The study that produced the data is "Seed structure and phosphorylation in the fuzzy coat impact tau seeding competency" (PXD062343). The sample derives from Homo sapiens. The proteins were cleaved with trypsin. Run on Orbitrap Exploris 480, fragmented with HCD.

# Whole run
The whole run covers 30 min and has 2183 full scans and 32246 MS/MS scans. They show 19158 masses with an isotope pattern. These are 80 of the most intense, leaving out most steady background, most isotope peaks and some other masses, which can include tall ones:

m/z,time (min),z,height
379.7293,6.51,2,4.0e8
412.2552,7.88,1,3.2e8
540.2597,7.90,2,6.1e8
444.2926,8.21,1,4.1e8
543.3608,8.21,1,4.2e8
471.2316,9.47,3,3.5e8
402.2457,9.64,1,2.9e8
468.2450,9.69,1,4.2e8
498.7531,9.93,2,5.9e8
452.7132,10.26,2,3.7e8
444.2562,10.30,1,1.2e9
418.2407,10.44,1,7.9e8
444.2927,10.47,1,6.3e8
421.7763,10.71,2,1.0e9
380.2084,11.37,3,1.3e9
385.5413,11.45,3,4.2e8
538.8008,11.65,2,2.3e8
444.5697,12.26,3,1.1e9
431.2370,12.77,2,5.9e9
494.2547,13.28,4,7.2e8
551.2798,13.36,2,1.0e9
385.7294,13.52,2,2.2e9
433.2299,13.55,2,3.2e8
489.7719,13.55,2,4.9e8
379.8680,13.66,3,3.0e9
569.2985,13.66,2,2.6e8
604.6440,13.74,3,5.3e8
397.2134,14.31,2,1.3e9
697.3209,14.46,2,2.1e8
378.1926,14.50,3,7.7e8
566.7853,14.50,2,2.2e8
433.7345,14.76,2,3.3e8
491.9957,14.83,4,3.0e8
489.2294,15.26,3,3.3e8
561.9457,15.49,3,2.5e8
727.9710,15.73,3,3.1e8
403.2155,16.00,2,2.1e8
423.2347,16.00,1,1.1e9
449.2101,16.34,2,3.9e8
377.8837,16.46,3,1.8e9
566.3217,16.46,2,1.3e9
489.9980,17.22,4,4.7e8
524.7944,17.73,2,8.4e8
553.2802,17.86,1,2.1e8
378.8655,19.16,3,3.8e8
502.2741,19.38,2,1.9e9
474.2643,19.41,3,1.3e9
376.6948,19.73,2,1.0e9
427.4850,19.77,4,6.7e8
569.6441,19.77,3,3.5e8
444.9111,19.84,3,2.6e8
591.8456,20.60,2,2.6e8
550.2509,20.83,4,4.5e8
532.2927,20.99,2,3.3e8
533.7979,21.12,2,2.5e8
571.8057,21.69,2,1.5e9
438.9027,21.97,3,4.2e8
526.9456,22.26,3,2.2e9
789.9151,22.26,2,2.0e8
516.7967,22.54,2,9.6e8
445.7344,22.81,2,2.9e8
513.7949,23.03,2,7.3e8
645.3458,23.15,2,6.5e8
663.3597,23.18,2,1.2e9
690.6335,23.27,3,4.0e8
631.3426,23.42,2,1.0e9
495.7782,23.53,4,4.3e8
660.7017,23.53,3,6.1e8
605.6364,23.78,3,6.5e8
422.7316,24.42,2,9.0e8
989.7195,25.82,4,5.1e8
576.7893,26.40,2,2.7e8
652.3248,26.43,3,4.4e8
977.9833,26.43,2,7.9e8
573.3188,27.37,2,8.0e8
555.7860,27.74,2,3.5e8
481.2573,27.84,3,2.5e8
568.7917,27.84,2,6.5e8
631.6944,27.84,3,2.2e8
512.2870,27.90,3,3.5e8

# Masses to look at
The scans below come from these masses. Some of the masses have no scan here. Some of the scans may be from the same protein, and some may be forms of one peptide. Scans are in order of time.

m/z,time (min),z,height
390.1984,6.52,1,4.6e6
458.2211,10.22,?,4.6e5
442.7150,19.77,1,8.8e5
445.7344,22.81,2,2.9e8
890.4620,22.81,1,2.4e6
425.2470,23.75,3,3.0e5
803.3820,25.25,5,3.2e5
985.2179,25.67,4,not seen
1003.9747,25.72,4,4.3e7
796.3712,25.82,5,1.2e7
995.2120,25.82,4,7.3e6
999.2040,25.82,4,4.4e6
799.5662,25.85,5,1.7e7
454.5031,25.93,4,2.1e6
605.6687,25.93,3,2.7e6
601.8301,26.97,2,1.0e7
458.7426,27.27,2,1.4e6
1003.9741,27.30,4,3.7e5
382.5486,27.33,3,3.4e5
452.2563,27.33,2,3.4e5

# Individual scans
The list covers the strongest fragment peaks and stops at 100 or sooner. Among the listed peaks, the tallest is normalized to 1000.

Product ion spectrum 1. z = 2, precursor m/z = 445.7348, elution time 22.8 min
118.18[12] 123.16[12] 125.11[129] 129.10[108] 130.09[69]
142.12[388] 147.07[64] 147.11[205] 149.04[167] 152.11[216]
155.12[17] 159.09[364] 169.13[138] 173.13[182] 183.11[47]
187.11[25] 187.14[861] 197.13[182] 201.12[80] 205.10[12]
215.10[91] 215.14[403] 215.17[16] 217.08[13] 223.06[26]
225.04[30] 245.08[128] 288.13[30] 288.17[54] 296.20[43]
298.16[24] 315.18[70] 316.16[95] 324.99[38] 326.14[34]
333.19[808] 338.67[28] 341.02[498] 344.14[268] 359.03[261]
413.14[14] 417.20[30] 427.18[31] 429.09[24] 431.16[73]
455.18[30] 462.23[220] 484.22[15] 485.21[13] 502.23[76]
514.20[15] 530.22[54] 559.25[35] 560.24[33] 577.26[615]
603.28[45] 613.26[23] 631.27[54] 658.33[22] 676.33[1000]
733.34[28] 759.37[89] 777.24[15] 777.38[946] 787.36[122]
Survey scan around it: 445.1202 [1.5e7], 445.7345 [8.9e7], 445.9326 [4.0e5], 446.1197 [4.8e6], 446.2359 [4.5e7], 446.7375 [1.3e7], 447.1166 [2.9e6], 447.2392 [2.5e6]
Fragment ions:
147.11 → y1 +K
333.19 → y2 +W
462.23 → y3 +E
577.26 → y4 +D
676.33 → y5 +V
338.67 → y5^2
777.38 → y6 +T
215.14 → b2 +LT
129.10 → y1-H2O
130.09 → y1-NH3
315.18 → y2-H2O
316.16 → y2-NH3
559.25 → y4-H2O
560.24 → y4-NH3
759.37 → y6-H2O
197.13 → b2-H2O
296.20 → b3-H2O
187.14 → a2
173.13 → internal-TV-CO
183.11 → internal-TV-H2O
187.11 → internal-VD-CO
201.12 → internal-TV
215.10 → internal-VD
217.08 → internal-DE-CO
245.08 → internal-DE
326.14 → internal-VDE-H2O
344.14 → internal-VDE
413.14 → internal-DEW-H2O
431.16 → internal-DEW
530.22 → internal-VDEW
159.09 → immonium W
Candidate peptides: {"LTVDEWK": 0.99}
From: Mitogen-activated protein kinase 13 (MAPK13, O15264)

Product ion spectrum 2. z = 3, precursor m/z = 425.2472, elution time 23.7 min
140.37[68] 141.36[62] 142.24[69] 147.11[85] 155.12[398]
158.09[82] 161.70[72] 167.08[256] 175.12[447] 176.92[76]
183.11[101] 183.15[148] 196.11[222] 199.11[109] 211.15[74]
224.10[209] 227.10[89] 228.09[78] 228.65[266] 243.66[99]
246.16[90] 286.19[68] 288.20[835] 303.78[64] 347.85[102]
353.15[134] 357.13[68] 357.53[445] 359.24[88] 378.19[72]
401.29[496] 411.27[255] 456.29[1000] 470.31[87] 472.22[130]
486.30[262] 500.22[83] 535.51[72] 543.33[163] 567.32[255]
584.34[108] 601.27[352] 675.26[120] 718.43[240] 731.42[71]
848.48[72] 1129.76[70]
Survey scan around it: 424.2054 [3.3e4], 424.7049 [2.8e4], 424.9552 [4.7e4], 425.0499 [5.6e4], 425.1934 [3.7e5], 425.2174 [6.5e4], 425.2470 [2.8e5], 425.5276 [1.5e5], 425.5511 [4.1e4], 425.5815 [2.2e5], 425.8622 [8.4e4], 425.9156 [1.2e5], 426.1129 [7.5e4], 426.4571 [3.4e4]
Fragment ions:
175.12 → y1 +R
246.16 → y2 +A
359.24 → y3 +I
456.29 → y4 +P
228.65 → y4^2
543.33 → y5 +S
470.31 → b4
584.34 → b5 +N
731.42 → b6 +F
158.09 → y1-NH3
567.32 → b5-NH3
Candidate peptides: {"KEIVNFSPIAR": 0.99}
From: Mitogen-activated protein kinase 13 (MAPK13, O15264)

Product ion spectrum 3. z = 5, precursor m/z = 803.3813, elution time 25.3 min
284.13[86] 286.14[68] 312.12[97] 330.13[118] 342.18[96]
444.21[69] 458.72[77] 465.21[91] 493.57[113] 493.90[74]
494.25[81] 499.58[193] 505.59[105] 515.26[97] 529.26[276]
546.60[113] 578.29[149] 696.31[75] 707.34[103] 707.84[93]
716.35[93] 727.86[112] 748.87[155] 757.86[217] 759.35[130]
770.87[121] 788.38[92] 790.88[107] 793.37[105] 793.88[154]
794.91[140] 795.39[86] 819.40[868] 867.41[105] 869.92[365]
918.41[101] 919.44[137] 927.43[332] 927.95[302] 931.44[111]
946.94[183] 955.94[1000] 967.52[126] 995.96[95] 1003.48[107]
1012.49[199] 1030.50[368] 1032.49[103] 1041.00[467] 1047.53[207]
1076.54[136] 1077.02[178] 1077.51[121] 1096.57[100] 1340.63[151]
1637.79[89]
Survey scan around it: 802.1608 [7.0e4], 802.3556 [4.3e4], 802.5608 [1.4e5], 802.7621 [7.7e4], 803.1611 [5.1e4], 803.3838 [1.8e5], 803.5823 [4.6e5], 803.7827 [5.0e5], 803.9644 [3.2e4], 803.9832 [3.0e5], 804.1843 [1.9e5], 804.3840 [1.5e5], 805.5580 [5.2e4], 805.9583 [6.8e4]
Fragment ions:
967.52 → y9
1340.63 → y12 +EDE
770.87 → y14^2 +SL
1637.79 → y15 +P
819.40 → y15^2
546.60 → y15^3
869.92 → y16^2 +T
927.43 → y17^2 +D
955.94 → y18^2 +G
1012.49 → y19^2 +I
1041.00 → y20^2 +G
1076.54 → y21^2 +A
342.18 → b4
1047.53 → b10
716.35 → b14^2
931.44 → b18^2
946.94 → y18-H2O^2
1003.48 → y19-H2O^2
1032.49 → y20-NH3^2
788.38 → b8-NH3
458.72 → b9-H2O^2
1030.50 → b10-NH3
515.26 → b10-H2O^2
707.34 → b14-H2O^2
707.84 → b14-NH3^2
757.86 → b15-H2O^2
793.88 → b16-NH3^2
284.13 → internal-PEG
312.12 → internal-AEE-H2O
330.13 → internal-AEE
465.21 → internal-PHTE
Candidate peptides: {"QAAAQPHTEIPEGTTAEEAGIGDTPSLEDEAAGH[+57.0215]VTQAR": 0.25}
From: a variant or close relative of Microtubule-associated protein tau (MAPT, P10636), if the peptide is right

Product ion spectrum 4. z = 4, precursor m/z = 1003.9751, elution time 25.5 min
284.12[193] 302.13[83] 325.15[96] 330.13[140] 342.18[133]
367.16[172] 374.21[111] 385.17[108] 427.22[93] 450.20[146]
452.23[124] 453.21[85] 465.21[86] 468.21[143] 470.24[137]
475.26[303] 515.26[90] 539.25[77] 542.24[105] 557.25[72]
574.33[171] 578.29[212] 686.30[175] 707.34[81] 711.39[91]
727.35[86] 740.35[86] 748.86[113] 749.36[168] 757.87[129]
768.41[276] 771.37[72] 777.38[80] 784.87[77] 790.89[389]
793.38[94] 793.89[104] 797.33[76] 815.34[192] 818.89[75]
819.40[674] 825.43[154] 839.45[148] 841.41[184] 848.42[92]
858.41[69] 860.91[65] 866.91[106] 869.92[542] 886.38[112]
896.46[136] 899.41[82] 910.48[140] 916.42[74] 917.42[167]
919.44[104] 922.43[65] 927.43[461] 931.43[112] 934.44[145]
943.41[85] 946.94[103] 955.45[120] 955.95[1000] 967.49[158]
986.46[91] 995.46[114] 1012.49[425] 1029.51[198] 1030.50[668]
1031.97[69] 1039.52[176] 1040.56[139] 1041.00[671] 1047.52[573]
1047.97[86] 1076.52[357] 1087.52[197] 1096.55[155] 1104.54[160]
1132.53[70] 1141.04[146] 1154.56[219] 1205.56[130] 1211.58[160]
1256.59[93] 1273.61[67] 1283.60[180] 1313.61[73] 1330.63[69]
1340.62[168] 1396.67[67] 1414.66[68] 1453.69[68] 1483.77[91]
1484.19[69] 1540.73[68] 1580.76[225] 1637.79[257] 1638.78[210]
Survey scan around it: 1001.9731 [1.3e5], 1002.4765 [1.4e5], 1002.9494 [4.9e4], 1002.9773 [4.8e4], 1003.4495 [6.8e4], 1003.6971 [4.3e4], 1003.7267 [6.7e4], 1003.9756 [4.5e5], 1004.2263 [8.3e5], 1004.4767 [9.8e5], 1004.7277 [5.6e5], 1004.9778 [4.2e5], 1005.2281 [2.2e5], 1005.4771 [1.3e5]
Fragment ions:
374.21 → y3 +QAR
475.26 → y4 +T
574.33 → y5 +V
711.39 → y6 +H
768.41 → y7 +G
839.45 → y8 +A
910.48 → y9 +A
1039.52 → y10 +E
1211.58 → y11 +D[+57.0215]
1340.62 → y12 +E
1453.69 → y13 +L
727.35 → y13^2
1540.73 → y14 +S
1637.79 → y15 +P
819.40 → y15^2
869.92 → y16^2 +T
927.43 → y17^2 +D
955.95 → y18^2 +G
1012.49 → y19^2 +I
1041.00 → y20^2 +G
1076.52 → y21^2 +A
1141.04 → y22^2 +E
1205.56 → y23^2 +E
342.18 → b4
470.24 → b5 +Q
934.44 → b9
1047.52 → b10 +I
1273.61 → b12 +PE
1330.63 → b13 +G
866.91 → b17^2
931.43 → b18^2 +E
995.46 → b20^2 +AG
1256.59 → b37^3
860.91 → y16-H2O^2
946.94 → y18-H2O^2
1132.53 → y22-NH3^2
325.15 → b4-NH3
452.23 → b5-H2O
453.21 → b5-NH3
916.42 → b9-H2O
917.42 → b9-NH3
1029.51 → b10-H2O
1030.50 → b10-NH3
515.26 → b10-H2O^2
1313.61 → b13-NH3
1414.66 → b14-NH3
707.34 → b14-H2O^2
757.87 → b15-H2O^2
793.38 → b16-H2O^2
858.41 → b17-NH3^2
922.43 → b18-H2O^2
986.46 → b20-H2O^2
284.12 → internal-PEG
302.13 → internal-TAE
330.13 → internal-AEE
385.17 → internal-PEGT
427.22 → internal-PSLE
465.21 → internal-PHTE
578.29 → internal-PHTEI
793.89 → b16-H2O^2 iso1
Candidate peptides: {"QAAAQPHTEIPEGTTAEEAGIGDTPSLED[+57.0215]EAAGHVTQAR": 0.25, "QAAAQPHTEIPEGTTAEEAGIGDTPSLEDE[+57.0215]AAGHVTQAR": 0.25, "QAAAQPHTEIPEGTTAEEAGIGDTPSLE[+57.0215]DEAAGHVTQAR": 0.15, "QAAAQPHTEIPEGTTAEEAGIGDTPSLEDEAAGH[+57.0215]VTQAR": 0.10}
Localization is not certain.
From: a variant or close relative of Microtubule-associated protein tau (MAPT, P10636), if the peptide is right

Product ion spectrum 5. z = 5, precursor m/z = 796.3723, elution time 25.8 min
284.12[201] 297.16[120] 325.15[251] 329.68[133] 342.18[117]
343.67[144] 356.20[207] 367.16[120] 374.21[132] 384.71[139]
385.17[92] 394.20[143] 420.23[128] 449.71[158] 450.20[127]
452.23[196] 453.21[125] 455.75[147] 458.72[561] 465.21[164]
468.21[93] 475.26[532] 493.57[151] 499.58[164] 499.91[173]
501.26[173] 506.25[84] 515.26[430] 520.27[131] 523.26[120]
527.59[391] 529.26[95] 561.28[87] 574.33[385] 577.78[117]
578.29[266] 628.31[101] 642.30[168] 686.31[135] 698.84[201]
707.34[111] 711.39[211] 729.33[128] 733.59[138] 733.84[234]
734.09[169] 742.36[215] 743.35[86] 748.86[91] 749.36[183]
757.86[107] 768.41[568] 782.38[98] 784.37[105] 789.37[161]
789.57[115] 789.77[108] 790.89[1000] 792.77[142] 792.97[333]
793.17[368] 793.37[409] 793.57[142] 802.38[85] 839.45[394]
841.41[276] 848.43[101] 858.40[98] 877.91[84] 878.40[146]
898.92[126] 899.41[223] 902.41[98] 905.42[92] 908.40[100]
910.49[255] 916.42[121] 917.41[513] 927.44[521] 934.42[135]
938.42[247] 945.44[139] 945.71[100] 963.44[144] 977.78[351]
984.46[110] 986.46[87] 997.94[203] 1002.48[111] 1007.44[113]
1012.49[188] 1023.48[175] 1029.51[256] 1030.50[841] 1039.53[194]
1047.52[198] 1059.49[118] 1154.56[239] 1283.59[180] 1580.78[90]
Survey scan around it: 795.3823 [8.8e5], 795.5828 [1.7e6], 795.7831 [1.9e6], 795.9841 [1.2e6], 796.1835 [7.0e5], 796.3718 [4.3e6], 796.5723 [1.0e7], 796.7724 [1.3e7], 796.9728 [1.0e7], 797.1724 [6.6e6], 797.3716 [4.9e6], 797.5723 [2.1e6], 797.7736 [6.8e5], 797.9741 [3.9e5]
Fragment ions:
374.21 → y3 +QAR
475.26 → y4 +T
574.33 → y5 +V
711.39 → y6 +H
356.20 → y6^2
768.41 → y7 +G
384.71 → y7^2
839.45 → y8 +A
420.23 → y8^2
910.49 → y9 +A
455.75 → y9^2
1039.53 → y10 +E
520.27 → y10^2
1154.56 → y11 +D
577.78 → y11^2
1283.59 → y12 +E
642.30 → y12^2
698.84 → y13^2 +L
742.36 → y14^2 +S
1580.78 → y15 +P
790.89 → y15^2
527.59 → y15^3
841.41 → y16^2 +T
561.28 → y16^3
898.92 → y17^2 +D
927.44 → y18^2 +G
1012.49 → y20^2 +GI
749.36 → y22^3 +E[+21.9819]A
902.41 → y27^3
945.44 → y28^3 +E
977.78 → y29^3 +P
342.18 → b4
1047.52 → b10
802.38 → b16^2
733.84 → y14-NH3^2
782.38 → y15-NH3^2
325.15 → b4-NH3
452.23 → b5-H2O
453.21 → b5-NH3
343.67 → b7-H2O^2
394.20 → b8-H2O^2
916.42 → b9-H2O
917.41 → b9-NH3
458.72 → b9-H2O^2
1029.51 → b10-H2O
1030.50 → b10-NH3
515.26 → b10-H2O^2
628.31 → b12-H2O^2
707.34 → b14-H2O^2
757.86 → b15-H2O^2
793.37 → b16-H2O^2
858.40 → b17-NH3^2
997.94 → b20-NH3^2
792.77 → parent-H2O^5
792.97 → parent-NH3^5
284.12 → internal-PEG
297.16 → internal-AQP
465.21 → internal-PHTE
793.17 → parent-NH3^5 iso1
Candidate peptides: {"QAAAQPHTEIPEGTTAEEAGIGDTPSLEDEAAGHVTQAR with a sodium ion in place of a proton (+21.982 Da) (unlocalised)": 0.90}
From: a variant or close relative of Microtubule-associated protein tau (MAPT, P10636)

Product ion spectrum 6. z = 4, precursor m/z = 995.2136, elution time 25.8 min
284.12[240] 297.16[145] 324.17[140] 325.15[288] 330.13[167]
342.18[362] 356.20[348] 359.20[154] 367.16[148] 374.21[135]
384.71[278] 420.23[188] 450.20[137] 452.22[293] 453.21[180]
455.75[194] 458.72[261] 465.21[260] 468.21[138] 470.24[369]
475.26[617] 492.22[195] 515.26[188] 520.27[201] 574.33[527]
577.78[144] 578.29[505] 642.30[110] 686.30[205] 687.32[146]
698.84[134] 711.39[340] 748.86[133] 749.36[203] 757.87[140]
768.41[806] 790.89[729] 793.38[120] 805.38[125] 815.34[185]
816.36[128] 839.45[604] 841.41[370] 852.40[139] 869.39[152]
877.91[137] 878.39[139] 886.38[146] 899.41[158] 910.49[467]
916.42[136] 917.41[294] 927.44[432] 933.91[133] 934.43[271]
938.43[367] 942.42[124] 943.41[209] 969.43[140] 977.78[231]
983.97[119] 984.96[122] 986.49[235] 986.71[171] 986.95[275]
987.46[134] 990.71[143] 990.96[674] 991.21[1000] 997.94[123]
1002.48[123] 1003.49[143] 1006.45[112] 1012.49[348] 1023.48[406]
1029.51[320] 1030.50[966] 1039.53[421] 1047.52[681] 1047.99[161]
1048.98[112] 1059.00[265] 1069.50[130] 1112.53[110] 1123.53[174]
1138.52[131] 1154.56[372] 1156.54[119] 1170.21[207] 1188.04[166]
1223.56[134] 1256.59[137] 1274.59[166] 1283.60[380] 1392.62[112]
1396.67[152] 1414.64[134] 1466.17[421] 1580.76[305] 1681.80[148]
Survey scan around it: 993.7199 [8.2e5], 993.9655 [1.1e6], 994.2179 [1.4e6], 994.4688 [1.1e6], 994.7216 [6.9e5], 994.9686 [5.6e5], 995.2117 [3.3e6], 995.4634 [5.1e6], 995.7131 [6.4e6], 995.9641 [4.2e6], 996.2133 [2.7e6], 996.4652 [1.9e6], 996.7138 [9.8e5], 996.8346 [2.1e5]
Same neutral mass as scan 5, at another charge and at about the same time. A modification may sit on another residue here, which would move the fragments between the two sites. The peaks in common include scan 5's y12^2, y13^2, y15, y15^2, y16^2, y18^2, y20^2 and y29^3.
Fragment ions:
374.21 → y3 +QAR
475.26 → y4 +T
574.33 → y5 +V
711.39 → y6 +H
356.20 → y6^2
768.41 → y7 +G
384.71 → y7^2
839.45 → y8 +A
420.23 → y8^2
910.49 → y9 +A
455.75 → y9^2
1039.53 → y10 +E
520.27 → y10^2
1154.56 → y11 +D
577.78 → y11^2
1283.60 → y12 +E
642.30 → y12^2
1396.67 → y13 +L
698.84 → y13^2
1580.76 → y15 +PS
790.89 → y15^2
1681.80 → y16 +T
841.41 → y16^2
927.44 → y18^2 +GD
983.97 → y19^2 +I
1012.49 → y20^2 +G
1112.53 → y22^2 +EA
1188.04 → y23^2 +E[+21.9819]
1223.56 → y24^2 +A
1466.17 → y29^2
977.78 → y29^3
1170.21 → y34^3
342.18 → b4
470.24 → b5 +Q
934.43 → b9
1047.52 → b10 +I
877.91 → b17^2
942.42 → b18^2 +E
1006.45 → b20^2 +AG
1003.49 → y20-H2O^2
324.17 → b4-H2O
325.15 → b4-NH3
452.22 → b5-H2O
453.21 → b5-NH3
687.32 → b7-NH3
916.42 → b9-H2O
917.41 → b9-NH3
458.72 → b9-H2O^2
1029.51 → b10-H2O
1030.50 → b10-NH3
515.26 → b10-H2O^2
1256.59 → b12-NH3
757.87 → b15-H2O^2
793.38 → b16-H2O^2
869.39 → b17-NH3^2
933.91 → b18-NH3^2
969.43 → b19-NH3^2
997.94 → b20-NH3^2
990.71 → parent-H2O^4
990.96 → parent-NH3^4
284.12 → internal-PEG
297.16 → internal-AQP
465.21 → internal-PHTE
578.29 → internal-PHTEI
991.21 → parent-NH3^4 iso1
Candidate peptides: {"QAAAQPHTEIPEGTTAEEAGIGDTPSLEDEAAGHVTQAR + a sodium ion in place of a proton (+21.982 Da) (site open)": 0.90}
From: a variant or close relative of Microtubule-associated protein tau (MAPT, P10636)

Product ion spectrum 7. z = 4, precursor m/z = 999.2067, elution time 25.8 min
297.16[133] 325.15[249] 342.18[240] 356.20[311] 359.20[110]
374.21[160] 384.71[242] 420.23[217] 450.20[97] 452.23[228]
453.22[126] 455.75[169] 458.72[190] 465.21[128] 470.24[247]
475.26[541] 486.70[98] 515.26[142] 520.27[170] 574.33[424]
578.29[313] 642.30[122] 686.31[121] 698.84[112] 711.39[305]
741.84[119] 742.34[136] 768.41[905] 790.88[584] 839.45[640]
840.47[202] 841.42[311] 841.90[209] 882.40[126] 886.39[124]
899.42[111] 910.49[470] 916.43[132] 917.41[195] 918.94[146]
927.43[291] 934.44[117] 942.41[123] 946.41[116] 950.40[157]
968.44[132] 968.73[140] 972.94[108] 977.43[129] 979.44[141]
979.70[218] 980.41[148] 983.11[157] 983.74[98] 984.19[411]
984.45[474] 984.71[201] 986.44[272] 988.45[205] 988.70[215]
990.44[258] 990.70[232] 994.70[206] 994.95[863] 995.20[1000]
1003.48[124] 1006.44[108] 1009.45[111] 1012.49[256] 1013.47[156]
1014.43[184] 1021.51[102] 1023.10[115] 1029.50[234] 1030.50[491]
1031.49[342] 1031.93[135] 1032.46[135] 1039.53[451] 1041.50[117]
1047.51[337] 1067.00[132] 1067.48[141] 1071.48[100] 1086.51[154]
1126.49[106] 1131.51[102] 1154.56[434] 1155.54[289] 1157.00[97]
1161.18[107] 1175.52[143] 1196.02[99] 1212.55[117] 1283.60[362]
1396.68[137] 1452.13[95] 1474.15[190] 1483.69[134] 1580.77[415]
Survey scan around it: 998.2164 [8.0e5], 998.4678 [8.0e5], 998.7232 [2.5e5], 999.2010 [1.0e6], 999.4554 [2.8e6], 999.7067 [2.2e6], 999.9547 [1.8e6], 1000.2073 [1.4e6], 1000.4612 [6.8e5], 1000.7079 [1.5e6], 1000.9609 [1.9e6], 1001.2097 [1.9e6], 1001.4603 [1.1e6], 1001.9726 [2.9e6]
Compared with scan 6, the neutral mass is about 15.97 Da heavier. Recurring here: scan 6's y12^2, y13, y13^2, y15, y15^2, y16^2, y18^2 and y20^2. Moved by the same mass, divided by the ion's charge: that scan's b18^2 to 950.40, b20^2 to 1014.43, y29^2 to 1474.15, y29^3 to 983.11, y34^3 to 1175.52.
Fragment ions:
374.21 → y3 +QAR
475.26 → y4 +T
574.33 → y5 +V
711.39 → y6 +H
356.20 → y6^2
768.41 → y7 +G
384.71 → y7^2
839.45 → y8 +A
420.23 → y8^2
910.49 → y9 +A
455.75 → y9^2
1039.53 → y10 +E
520.27 → y10^2
1154.56 → y11 +D
1283.60 → y12 +E
642.30 → y12^2
1396.68 → y13 +L
698.84 → y13^2
1483.69 → y14 +S
1580.77 → y15 +P
790.88 → y15^2
841.42 → y16^2 +T
927.43 → y18^2 +GD
1012.49 → y20^2 +GI
1212.55 → y24^2
1474.15 → y29^2
983.11 → y29^3
1175.52 → y34^3
342.18 → b4
470.24 → b5 +Q
934.44 → b9
1047.51 → b10 +I
950.40 → b18^2
1014.43 → b20^2 +AG
1157.00 → b23^2 +IGD
1021.51 → y10-H2O
918.94 → y18-NH3^2
1003.48 → y20-H2O^2
325.15 → b4-NH3
452.23 → b5-H2O
453.22 → b5-NH3
916.43 → b9-H2O
917.41 → b9-NH3
458.72 → b9-H2O^2
1029.50 → b10-H2O
1030.50 → b10-NH3
515.26 → b10-H2O^2
977.43 → b19-NH3^2
994.70 → parent-H2O^4
994.95 → parent-NH3^4
297.16 → internal-AQP
465.21 → internal-PHTE
578.29 → internal-PHTEI
995.20 → parent-NH3^4 iso1
Candidate peptides: {"QAAAQPHTEIPEGTTAEEAGIGDTPSLEDEAAGHVTQAR + a calcium ion in place of two protons (+37.947 Da) (site open)": 0.90}
From: a variant or close relative of Microtubule-associated protein tau (MAPT, P10636)

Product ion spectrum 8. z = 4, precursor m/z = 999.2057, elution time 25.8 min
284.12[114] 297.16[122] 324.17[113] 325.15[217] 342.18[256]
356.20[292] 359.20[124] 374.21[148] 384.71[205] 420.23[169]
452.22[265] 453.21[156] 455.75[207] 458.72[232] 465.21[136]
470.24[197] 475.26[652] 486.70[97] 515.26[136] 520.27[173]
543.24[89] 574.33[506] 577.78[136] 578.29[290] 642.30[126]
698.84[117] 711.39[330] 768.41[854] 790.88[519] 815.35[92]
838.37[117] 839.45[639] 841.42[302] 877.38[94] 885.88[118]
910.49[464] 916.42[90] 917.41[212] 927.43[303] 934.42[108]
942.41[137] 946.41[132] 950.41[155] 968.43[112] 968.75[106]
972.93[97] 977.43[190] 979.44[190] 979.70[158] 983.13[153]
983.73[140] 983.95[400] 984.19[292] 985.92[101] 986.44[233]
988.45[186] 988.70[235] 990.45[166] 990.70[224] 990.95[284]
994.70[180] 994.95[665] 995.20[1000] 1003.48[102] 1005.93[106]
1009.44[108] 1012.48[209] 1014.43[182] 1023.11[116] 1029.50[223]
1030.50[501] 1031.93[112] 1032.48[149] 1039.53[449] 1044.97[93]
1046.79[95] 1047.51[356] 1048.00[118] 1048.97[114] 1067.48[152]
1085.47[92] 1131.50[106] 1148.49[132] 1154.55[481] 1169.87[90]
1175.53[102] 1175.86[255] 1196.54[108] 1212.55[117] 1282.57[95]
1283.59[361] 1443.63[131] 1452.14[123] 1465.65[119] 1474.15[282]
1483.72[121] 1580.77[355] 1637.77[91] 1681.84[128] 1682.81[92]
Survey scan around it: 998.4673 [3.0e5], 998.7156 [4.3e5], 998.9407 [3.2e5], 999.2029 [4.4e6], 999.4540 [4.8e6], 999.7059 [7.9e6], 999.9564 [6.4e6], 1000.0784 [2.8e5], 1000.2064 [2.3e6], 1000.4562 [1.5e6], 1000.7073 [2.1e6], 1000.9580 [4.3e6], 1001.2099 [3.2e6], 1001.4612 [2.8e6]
Same precursor as scan 7 and at about the same time. A modification may sit on another residue here, which would move the fragments between the two sites. The peaks in common include that scan's y14, y15, y15^2, y16^2, y18^2, y20^2, y29^2 and y34^3.
Fragment ions:
374.21 → y3 +QAR
475.26 → y4 +T
574.33 → y5 +V
711.39 → y6 +H
356.20 → y6^2
768.41 → y7 +G
384.71 → y7^2
839.45 → y8 +A
420.23 → y8^2
910.49 → y9 +A
455.75 → y9^2
1039.53 → y10 +E
520.27 → y10^2
1154.55 → y11 +D
577.78 → y11^2
1283.59 → y12 +E
642.30 → y12^2
698.84 → y13^2 +L
1483.72 → y14 +S
1580.77 → y15 +P
790.88 → y15^2
841.42 → y16^2 +T
927.43 → y18^2 +GD
1012.48 → y20^2 +GI
1048.00 → y21^2 +A
1474.15 → y29^2
1175.53 → y34^3
342.18 → b4
470.24 → b5 +Q
934.42 → b9
1047.51 → b10 +I
885.88 → b17^2
950.41 → b18^2 +E
985.92 → b19^2 +A
1014.43 → b20^2 +G
1003.48 → y20-H2O^2
1465.65 → y29-NH3^2
324.17 → b4-H2O
325.15 → b4-NH3
452.22 → b5-H2O
453.21 → b5-NH3
916.42 → b9-H2O
917.41 → b9-NH3
458.72 → b9-H2O^2
1029.50 → b10-H2O
1030.50 → b10-NH3
515.26 → b10-H2O^2
877.38 → b17-NH3^2
1005.93 → b20-NH3^2
1148.49 → b23-NH3^2
994.70 → parent-H2O^4
994.95 → parent-NH3^4
284.12 → internal-PEG
297.16 → internal-AQP
465.21 → internal-PHTE
578.29 → internal-PHTEI
995.20 → parent-NH3^4 iso1
1175.86 → y34^3 iso1
Candidate peptides: {"QAAAQPHTEIPEGTTAEEAGIGDTPSLEDEAAGHVTQAR, carrying a calcium ion in place of two protons (+37.947 Da) at an undetermined site": 0.90}
From: a variant or close relative of Microtubule-associated protein tau (MAPT, P10636)

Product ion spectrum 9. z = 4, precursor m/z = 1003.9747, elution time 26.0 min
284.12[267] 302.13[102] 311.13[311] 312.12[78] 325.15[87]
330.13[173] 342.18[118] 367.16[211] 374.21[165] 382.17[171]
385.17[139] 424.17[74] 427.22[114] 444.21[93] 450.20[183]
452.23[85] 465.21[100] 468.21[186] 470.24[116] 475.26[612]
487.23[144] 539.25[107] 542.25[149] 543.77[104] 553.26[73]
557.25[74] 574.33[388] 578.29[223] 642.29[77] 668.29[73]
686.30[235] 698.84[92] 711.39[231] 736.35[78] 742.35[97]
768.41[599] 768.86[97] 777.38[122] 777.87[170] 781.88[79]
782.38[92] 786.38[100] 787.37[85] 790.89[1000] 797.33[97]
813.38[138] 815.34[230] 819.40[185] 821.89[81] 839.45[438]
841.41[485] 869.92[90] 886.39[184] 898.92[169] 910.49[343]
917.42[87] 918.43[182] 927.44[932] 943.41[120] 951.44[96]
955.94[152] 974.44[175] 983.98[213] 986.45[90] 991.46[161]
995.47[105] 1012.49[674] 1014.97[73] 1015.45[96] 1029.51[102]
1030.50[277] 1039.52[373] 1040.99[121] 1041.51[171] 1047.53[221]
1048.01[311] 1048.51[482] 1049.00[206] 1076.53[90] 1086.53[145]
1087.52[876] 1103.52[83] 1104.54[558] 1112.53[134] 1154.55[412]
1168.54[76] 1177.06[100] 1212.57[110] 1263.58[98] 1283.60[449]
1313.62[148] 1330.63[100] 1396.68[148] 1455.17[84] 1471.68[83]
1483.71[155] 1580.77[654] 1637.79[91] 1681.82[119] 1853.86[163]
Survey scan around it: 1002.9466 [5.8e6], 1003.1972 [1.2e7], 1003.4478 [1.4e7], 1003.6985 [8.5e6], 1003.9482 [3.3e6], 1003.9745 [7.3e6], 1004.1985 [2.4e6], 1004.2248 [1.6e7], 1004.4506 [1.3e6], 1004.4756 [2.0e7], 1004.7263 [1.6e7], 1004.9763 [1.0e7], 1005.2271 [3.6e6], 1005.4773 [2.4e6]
Fragment ions: no assignments
Candidate peptides: unassigned

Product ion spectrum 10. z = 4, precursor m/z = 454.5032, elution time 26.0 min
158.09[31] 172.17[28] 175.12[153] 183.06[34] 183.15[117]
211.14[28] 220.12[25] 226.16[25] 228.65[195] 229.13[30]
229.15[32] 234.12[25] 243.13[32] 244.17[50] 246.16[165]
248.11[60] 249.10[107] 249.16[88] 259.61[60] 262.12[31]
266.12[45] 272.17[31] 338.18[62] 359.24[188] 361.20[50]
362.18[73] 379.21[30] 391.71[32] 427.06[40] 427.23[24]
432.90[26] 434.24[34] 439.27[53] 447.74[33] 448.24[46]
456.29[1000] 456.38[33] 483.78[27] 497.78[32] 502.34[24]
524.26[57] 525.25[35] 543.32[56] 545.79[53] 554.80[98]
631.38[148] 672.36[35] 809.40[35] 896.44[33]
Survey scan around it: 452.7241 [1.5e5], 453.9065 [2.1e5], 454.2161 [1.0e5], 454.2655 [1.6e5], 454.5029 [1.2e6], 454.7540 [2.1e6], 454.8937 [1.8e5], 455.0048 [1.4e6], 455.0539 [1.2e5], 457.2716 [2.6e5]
Against scan 2, this peptide measures about 541.26 Da heavier. Shared peaks include that scan's y1, y2, y3, y4, y4^2 and y5.
Fragment ions:
175.12 → y1 +R
246.16 → y2 +A
359.24 → y3 +I
456.29 → y4 +P
228.65 → y4^2
543.32 → y5 +S
272.17 → y5^2
266.12 → b2 +QH
379.21 → b3 +I
158.09 → y1-NH3
229.13 → y2-NH3
439.27 → y4-NH3
248.11 → b2-H2O
249.10 → b2-NH3
361.20 → b3-H2O
362.18 → b3-NH3
524.26 → b4-H2O
447.74 → b7-H2O^2
448.24 → b7-NH3^2
554.80 → b9-NH3^2
183.15 → internal-PI-CO
211.14 → internal-PI
234.12 → internal-NF-CO
243.13 → internal-EI
262.12 → internal-NF
Candidate peptides: {"QHIYKEIVNFSPIAR": 0.99}
From: Mitogen-activated protein kinase 13 (MAPK13, O15264)

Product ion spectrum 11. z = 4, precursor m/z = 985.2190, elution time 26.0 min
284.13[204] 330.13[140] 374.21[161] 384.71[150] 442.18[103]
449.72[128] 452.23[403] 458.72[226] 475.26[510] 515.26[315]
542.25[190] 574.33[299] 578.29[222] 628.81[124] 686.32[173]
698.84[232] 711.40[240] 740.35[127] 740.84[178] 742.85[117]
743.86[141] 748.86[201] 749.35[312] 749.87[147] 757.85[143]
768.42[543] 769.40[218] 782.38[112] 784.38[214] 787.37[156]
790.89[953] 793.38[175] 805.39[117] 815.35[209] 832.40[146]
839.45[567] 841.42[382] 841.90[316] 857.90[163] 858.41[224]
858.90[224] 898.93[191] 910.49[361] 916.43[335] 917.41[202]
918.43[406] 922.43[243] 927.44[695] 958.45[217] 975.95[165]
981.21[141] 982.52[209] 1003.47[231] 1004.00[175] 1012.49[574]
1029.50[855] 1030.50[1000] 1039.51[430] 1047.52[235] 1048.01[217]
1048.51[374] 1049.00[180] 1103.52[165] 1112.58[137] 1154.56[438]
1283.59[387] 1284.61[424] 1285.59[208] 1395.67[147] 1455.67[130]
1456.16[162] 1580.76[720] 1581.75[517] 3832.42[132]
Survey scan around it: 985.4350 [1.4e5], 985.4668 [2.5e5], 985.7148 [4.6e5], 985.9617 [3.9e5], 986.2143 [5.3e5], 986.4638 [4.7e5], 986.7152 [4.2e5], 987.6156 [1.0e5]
Fragment ions:
374.21 → y3 +QAR
475.26 → y4 +T
574.33 → y5 +V
711.40 → y6 +H
768.42 → y7 +G
384.71 → y7^2
839.45 → y8 +A
910.49 → y9 +A
1039.51 → y10 +E
1154.56 → y11 +D
1283.59 → y12 +E
698.84 → y13^2 +L
1580.76 → y15 +PS
790.89 → y15^2
841.42 → y16^2 +T
898.93 → y17^2 +D
927.44 → y18^2 +G
1012.49 → y20^2 +GI
1048.01 → y21^2 +A
805.39 → b8
1047.52 → b10 +EI
757.85 → b15^2
793.38 → b16^2 +A
857.90 → b17^2 +E
922.43 → b18^2 +E
782.38 → y15-NH3^2
832.40 → y16-H2O^2
918.43 → y18-H2O^2
1003.47 → y20-H2O^2
1103.52 → y22-H2O^2
452.23 → b5-H2O
916.43 → b9-H2O
917.41 → b9-NH3
458.72 → b9-H2O^2
1029.50 → b10-H2O
1030.50 → b10-NH3
515.26 → b10-H2O^2
1395.67 → b14-H2O
748.86 → b15-H2O^2
749.35 → b15-NH3^2
784.38 → b16-H2O^2
284.13 → internal-PEG
330.13 → internal-AEE
542.25 → internal-PSLED
578.29 → internal-PHTEI
1048.51 → y21^2 iso1
Candidate peptides: {"QAAAQPHTEIPEGT[-18.0106]TAEEAGIGDTPSLEDEAAGHVTQAR": 0.35, "QAAAQPHTEIPE[-18.0106]GTTAEEAGIGDTPSLEDEAAGHVTQAR": 0.30, "QAAAQPHTEIPEGTT[-18.0106]AEEAGIGDTPSLEDEAAGHVTQAR": 0.15}
Localization is not certain.
From: a variant or close relative of Microtubule-associated protein tau (MAPT, P10636)

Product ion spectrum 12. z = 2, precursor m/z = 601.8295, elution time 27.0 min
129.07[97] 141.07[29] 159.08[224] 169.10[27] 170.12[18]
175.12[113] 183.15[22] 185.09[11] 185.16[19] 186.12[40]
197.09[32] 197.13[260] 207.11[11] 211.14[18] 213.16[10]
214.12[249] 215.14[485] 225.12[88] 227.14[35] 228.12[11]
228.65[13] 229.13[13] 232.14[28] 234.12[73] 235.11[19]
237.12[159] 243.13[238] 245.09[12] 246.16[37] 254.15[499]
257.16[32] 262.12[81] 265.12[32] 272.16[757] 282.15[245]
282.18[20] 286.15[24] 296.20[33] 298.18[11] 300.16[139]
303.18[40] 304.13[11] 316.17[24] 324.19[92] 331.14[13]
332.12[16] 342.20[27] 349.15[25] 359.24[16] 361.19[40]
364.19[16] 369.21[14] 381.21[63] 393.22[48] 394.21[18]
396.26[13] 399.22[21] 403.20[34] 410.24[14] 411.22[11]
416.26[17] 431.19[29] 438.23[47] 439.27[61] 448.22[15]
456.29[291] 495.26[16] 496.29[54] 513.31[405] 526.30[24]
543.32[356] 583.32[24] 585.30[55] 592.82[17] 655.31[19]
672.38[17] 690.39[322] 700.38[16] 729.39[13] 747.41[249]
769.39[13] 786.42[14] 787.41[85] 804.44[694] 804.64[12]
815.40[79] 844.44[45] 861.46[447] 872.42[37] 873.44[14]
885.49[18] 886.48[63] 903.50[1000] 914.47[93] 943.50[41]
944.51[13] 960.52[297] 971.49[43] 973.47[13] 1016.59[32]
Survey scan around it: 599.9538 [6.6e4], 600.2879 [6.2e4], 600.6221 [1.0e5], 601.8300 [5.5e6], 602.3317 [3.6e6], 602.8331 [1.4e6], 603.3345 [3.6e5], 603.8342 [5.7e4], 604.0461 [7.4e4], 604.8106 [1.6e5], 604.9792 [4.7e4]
Relative to scan 2, this peptide measures about 71.08 Da lighter. The peaks in common include that scan's y1, y2, y3, y4 and y5. Shifted by that mass: that scan's b4 to 399.22 (b3 here).
Fragment ions:
175.12 → y1 +R
246.16 → y2 +A
359.24 → y3 +I
456.29 → y4 +P
543.32 → y5 +S
690.39 → y6 +F
804.44 → y7 +N
903.50 → y8 +V
1016.59 → y9 +I
300.16 → b2 +E[+57.0215]I
399.22 → b3 +V
229.13 → y2-NH3
526.30 → y5-NH3
672.38 → y6-H2O
786.42 → y7-H2O
787.41 → y7-NH3
394.21 → y7-NH3^2
885.49 → y8-H2O
886.48 → y8-NH3
282.15 → b2-H2O
381.21 → b3-H2O
495.26 → b4-H2O
159.08 → a1
272.16 → a2
592.82 → parent-H2O^2
183.15 → internal-PI-CO
185.09 → internal-SP
185.16 → internal-IV-CO
186.12 → internal-VN-CO
207.11 → internal-FS-CO
211.14 → internal-PI
213.16 → internal-IV
214.12 → internal-VN
234.12 → internal-NF-CO
235.11 → internal-FS
262.12 → internal-NF
282.18 → internal-PIA
298.18 → internal-SPI
331.14 → internal-NFS-H2O
349.15 → internal-NFS
361.19 → internal-VNF
369.21 → internal-SPIA
448.22 → internal-VNFS
Candidate peptides: {"E[+57.0215]IVNFSPIAR": 0.70, "[+57.0215]-EIVNFSPIAR": 0.15}
Localization is not certain.
From: Mitogen-activated protein kinase 13 (MAPK13, O15264)

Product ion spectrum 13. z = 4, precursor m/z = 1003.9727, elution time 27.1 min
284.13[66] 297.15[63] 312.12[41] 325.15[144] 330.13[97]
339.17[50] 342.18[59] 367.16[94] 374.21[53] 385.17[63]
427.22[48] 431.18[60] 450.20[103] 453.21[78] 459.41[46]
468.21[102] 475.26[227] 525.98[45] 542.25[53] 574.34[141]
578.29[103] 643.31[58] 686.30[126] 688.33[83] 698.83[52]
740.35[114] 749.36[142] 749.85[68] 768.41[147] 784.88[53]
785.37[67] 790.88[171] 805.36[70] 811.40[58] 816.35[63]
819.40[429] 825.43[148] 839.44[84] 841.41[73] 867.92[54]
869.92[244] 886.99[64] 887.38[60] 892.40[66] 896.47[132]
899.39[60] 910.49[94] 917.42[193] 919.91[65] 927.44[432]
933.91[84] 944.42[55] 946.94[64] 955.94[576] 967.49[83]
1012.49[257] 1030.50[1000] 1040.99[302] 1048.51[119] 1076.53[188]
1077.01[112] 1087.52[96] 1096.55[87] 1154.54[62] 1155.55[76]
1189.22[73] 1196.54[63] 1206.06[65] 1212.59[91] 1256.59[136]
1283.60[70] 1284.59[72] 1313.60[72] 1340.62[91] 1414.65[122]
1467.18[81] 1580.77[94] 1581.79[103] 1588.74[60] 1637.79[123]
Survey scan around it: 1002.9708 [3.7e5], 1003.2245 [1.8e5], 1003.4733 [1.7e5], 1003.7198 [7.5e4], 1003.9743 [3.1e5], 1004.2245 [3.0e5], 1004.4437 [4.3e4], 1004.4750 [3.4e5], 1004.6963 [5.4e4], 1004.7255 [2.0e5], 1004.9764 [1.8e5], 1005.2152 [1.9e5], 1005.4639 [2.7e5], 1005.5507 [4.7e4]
Fragment ions:
374.21 → y3 +QAR
475.26 → y4 +T
574.34 → y5 +V
768.41 → y6 +H[+57.0215]
825.43 → y7 +G
896.47 → y8 +A
1096.55 → y10 +EA
1340.62 → y12 +ED
1637.79 → y15 +PSL
819.40 → y15^2
869.92 → y16^2 +T
927.44 → y17^2 +D
955.94 → y18^2 +G
1012.49 → y19^2 +I
1040.99 → y20^2 +G
1076.53 → y21^2 +A
342.18 → b4
946.94 → y18-H2O^2
325.15 → b4-NH3
453.21 → b5-NH3
917.42 → b9-NH3
1030.50 → b10-NH3
1313.60 → b13-NH3
1414.65 → b14-NH3
284.13 → internal-PEG
297.15 → internal-AQP
312.12 → internal-AEE-H2O
330.13 → internal-AEE
385.17 → internal-PEGT
427.22 → internal-PSLE
431.18 → internal-TAEE
578.29 → internal-PHTEI
Candidate peptides: {"QAAAQPHTEIPEGTTAEEAGIGDTPSLEDEAAGH[+57.0215]VTQAR": 0.40}
From: a variant or close relative of Microtubule-associated protein tau (MAPT, P10636), if the peptide is right

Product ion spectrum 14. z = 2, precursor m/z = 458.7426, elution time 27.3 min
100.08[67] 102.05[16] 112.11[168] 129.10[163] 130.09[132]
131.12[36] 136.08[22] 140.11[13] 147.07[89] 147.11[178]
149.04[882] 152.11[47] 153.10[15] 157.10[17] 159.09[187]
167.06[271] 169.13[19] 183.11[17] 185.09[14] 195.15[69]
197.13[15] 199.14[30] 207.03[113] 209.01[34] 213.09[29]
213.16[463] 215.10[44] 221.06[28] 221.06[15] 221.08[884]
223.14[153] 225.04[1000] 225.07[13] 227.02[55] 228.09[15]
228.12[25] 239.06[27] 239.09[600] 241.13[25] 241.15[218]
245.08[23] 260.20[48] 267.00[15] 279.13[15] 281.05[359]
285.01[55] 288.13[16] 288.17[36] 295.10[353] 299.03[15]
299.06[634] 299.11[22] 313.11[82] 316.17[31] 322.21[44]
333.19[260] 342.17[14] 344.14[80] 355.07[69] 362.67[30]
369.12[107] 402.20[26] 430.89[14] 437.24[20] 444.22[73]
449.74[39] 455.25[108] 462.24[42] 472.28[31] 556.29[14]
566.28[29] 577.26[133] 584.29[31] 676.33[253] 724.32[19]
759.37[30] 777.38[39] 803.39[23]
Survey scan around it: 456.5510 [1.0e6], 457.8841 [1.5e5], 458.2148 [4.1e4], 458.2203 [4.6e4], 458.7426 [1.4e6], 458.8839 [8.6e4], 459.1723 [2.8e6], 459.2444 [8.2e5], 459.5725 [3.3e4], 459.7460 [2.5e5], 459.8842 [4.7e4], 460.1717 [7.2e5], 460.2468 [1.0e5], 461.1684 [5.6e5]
Against scan 1, the neutral mass is about 26.02 Da heavier. Recurring here: scan 1's y1, y2, y3, y4, y5 and y6. Shifted by that mass: that scan's b2 to 241.15.
Fragment ions:
147.11 → y1 +K
333.19 → y2 +W
462.24 → y3 +E
577.26 → y4 +D
676.33 → y5 +V
777.38 → y6 +T
140.11 → b1 +[+26.0157]-L
241.15 → b2 +T
455.25 → b4 +VD
584.29 → b5 +E
129.10 → y1-H2O
130.09 → y1-NH3
316.17 → y2-NH3
444.22 → y3-H2O
759.37 → y6-H2O
223.14 → b2-H2O
322.21 → b3-H2O
437.24 → b4-H2O
566.28 → b5-H2O
112.11 → a1
213.16 → a2
449.74 → parent-H2O^2
344.14 → internal-VDE
102.05 → immonium E
159.09 → immonium W
Candidate peptides: {"[+26.0157]-LTVDEWK": 0.90}
From: Mitogen-activated protein kinase 13 (MAPK13, O15264)

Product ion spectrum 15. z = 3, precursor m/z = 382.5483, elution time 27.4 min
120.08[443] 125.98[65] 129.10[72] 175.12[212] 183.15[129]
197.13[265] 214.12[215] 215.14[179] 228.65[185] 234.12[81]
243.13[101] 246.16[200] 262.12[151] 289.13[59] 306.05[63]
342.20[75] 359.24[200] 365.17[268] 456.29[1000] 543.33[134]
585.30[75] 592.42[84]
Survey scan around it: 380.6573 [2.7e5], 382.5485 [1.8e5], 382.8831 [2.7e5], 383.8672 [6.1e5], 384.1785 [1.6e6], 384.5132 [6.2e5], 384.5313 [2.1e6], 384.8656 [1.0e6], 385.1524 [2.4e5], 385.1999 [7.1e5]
Relative to scan 2, the neutral mass is about 128.10 Da lighter. Recurring here: that scan's y1, y2, y3, y4, y4^2 and y5. Shifted by that mass: that scan's b4 to 342.20 (b3 here).
Fragment ions:
175.12 → y1 +R
246.16 → y2 +A
359.24 → y3 +I
456.29 → y4 +P
228.65 → y4^2
543.33 → y5 +S
243.13 → b2 +EI
342.20 → b3 +V
585.30 → b5-H2O
215.14 → a2
214.12 → internal-VN
234.12 → internal-NF-CO
262.12 → internal-NF
120.08 → immonium F
Candidate peptides: {"EIVNFSPIAR": 0.99}
From: Mitogen-activated protein kinase 13 (MAPK13, O15264)

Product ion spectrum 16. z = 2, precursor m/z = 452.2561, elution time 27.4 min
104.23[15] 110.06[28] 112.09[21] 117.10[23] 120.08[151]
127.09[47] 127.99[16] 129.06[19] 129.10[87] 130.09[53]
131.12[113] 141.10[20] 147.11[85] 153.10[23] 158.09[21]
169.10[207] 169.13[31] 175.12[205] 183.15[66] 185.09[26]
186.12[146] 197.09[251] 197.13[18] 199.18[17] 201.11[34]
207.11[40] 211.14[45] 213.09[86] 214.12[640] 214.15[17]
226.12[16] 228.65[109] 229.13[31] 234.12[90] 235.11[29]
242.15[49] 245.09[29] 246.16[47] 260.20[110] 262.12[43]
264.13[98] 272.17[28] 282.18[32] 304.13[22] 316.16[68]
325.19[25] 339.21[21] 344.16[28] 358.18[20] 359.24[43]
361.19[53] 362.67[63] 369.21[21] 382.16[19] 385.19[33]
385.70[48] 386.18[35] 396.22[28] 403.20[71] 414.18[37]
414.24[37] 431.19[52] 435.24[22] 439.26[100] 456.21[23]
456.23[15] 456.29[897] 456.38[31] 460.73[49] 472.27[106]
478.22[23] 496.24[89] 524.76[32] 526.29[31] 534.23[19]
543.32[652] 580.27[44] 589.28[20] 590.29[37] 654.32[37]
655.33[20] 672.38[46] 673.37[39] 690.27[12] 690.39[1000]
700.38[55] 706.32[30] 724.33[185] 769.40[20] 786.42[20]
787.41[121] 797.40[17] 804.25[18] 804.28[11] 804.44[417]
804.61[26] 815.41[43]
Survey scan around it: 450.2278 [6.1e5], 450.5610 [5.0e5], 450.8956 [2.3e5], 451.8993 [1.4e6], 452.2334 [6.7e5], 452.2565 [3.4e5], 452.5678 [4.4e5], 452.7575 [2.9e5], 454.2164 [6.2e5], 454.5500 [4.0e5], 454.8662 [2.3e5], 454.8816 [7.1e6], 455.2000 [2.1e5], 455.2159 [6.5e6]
Against scan 15, the neutral mass is about 242.13 Da lighter. The two peak together, so the shorter may have broken off the longer in the ion source. Shared peaks include scan 15's y1, y2, y3, y4, y4^2 and y5.
Fragment ions:
175.12 → y1 +R
246.16 → y2 +A
359.24 → y3 +I
456.29 → y4 +P
228.65 → y4^2
543.32 → y5 +S
272.17 → y5^2
690.39 → y6 +F
804.44 → y7 +N
214.12 → b2 +VN
361.19 → b3 +F
158.09 → y1-NH3
229.13 → y2-NH3
439.26 → y4-NH3
526.29 → y5-NH3
672.38 → y6-H2O
673.37 → y6-NH3
786.42 → y7-H2O
787.41 → y7-NH3
197.09 → b2-NH3
344.16 → b3-NH3
431.19 → b4-NH3
186.12 → a2
183.15 → internal-PI-CO
185.09 → internal-SP
207.11 → internal-FS-CO
211.14 → internal-PI
234.12 → internal-NF-CO
235.11 → internal-FS
262.12 → internal-NF
282.18 → internal-PIA
369.21 → internal-SPIA
112.09 → immonium R-NH3
120.08 → immonium F
Candidate peptides: {"VNFSPIAR": 0.99}
From: Mitogen-activated protein kinase 13 (MAPK13, O15264)

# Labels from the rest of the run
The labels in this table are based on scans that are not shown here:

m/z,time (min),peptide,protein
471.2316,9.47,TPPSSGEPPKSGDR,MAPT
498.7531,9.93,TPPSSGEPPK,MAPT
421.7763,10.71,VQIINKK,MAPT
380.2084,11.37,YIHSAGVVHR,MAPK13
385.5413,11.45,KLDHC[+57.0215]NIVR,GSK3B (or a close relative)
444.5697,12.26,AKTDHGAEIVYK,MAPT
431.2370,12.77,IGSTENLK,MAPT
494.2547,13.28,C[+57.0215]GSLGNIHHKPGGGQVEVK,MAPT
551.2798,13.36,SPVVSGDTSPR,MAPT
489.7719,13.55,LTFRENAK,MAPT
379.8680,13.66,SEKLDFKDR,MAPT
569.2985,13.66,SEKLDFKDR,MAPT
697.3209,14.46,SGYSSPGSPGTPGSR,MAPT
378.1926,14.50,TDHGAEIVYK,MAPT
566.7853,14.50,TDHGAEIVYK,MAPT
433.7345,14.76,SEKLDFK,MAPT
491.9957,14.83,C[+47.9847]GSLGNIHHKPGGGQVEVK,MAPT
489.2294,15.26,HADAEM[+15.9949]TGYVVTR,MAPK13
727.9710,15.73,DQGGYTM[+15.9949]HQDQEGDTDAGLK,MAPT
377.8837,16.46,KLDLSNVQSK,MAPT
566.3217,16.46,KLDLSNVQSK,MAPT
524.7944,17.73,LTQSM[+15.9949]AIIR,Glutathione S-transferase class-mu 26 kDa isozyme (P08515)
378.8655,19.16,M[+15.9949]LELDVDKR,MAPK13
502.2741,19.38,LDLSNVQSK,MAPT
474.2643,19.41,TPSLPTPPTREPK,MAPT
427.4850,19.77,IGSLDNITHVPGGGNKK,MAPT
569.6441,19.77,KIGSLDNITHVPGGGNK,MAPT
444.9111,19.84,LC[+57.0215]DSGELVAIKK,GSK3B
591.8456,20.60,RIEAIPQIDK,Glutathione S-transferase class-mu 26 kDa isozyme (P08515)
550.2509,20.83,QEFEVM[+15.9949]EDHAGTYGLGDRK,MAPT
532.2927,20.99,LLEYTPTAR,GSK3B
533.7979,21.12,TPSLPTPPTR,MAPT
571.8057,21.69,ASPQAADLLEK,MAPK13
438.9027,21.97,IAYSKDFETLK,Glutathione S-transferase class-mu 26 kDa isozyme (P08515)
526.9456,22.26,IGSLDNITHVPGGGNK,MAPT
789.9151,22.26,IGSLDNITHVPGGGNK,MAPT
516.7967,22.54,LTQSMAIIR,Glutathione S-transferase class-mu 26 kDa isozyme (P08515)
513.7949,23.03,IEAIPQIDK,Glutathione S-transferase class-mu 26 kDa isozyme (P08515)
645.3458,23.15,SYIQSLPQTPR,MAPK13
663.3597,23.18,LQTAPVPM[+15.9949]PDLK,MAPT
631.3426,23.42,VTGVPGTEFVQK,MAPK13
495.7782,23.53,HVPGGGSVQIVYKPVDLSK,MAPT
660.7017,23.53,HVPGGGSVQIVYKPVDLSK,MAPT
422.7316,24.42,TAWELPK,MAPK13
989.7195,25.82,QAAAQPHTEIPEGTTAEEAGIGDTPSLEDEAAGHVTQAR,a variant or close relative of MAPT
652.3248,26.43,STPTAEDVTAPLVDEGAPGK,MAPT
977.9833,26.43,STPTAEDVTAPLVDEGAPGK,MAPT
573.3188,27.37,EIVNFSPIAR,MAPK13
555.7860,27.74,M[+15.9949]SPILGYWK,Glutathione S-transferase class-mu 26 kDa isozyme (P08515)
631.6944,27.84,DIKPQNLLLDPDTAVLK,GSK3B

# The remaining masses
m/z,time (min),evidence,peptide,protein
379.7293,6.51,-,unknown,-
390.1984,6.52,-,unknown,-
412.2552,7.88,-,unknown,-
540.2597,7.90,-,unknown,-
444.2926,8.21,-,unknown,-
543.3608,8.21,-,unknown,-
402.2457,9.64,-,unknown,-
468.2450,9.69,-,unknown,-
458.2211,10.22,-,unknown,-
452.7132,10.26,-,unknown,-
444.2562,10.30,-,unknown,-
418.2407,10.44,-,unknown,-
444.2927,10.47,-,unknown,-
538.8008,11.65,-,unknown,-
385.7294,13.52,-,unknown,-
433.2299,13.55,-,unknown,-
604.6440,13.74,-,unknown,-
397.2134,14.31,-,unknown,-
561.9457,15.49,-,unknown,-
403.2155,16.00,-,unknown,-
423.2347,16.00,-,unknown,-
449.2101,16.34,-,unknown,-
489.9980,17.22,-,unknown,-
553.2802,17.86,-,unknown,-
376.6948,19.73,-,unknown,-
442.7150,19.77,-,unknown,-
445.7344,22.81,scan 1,LTVDEWK,MAPK13
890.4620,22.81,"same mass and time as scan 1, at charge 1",LTVDEWK,MAPK13
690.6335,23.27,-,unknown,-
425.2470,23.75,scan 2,KEIVNFSPIAR,MAPK13
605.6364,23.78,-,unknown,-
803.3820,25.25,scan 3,QAAAQPHTEIPEGTTAEEAGIGDTPSLEDEAAGH[+57.0215]VTQAR (only a guess),"a variant or close relative of MAPT, if the peptide is right"
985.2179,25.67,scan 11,QAAAQPHTEIPEGT[-18.0106]TAEEAGIGDTPSLEDEAAGHVTQAR (site uncertain),a variant or close relative of MAPT
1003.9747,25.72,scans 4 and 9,QAAAQPHTEIPEGTTAEEAGIGDTPSLED[+57.0215]EAAGHVTQAR (only a guess),"a variant or close relative of MAPT, if the peptide is right"
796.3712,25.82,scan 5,QAAAQPHTEIPEGTTAEEAGIGDTPSLEDEAAGHVTQAR with a sodium ion in place of a proton (+21.982 Da) (unlocalised),a variant or close relative of MAPT
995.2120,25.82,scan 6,"QAAAQPHTEIPEGTTAEEAGIGDTPSLEDEAAGHVTQAR, carrying a sodium ion in place of a proton (+21.982 Da) at an undetermined site",a variant or close relative of MAPT
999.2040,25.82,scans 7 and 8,"QAAAQPHTEIPEGTTAEEAGIGDTPSLEDEAAGHVTQAR plus a calcium ion in place of two protons (+37.947 Da), site not determined",a variant or close relative of MAPT
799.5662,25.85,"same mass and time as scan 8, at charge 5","QAAAQPHTEIPEGTTAEEAGIGDTPSLEDEAAGHVTQAR plus a calcium ion in place of two protons (+37.947 Da), site not determined",a variant or close relative of MAPT
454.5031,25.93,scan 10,QHIYKEIVNFSPIAR,MAPK13
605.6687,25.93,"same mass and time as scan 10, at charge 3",QHIYKEIVNFSPIAR,MAPK13
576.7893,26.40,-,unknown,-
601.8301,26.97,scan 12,E[+57.0215]IVNFSPIAR (site uncertain),MAPK13
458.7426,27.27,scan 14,[+26.0157]-LTVDEWK,MAPK13
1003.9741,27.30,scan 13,QAAAQPHTEIPEGTTAEEAGIGDTPSLEDEAAGH[+57.0215]VTQAR (only a guess),"a variant or close relative of MAPT, if the peptide is right"
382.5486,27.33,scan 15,EIVNFSPIAR,MAPK13
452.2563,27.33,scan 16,VNFSPIAR,MAPK13
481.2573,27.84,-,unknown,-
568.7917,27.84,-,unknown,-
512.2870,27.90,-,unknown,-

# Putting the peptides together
- Scans 1, 2, 10, 12, 14, 15 and 16: 5 peptides of Mitogen-activated protein kinase 13 (MAPK13, O15264). These scans cover residues 333-354 of its 365 residues.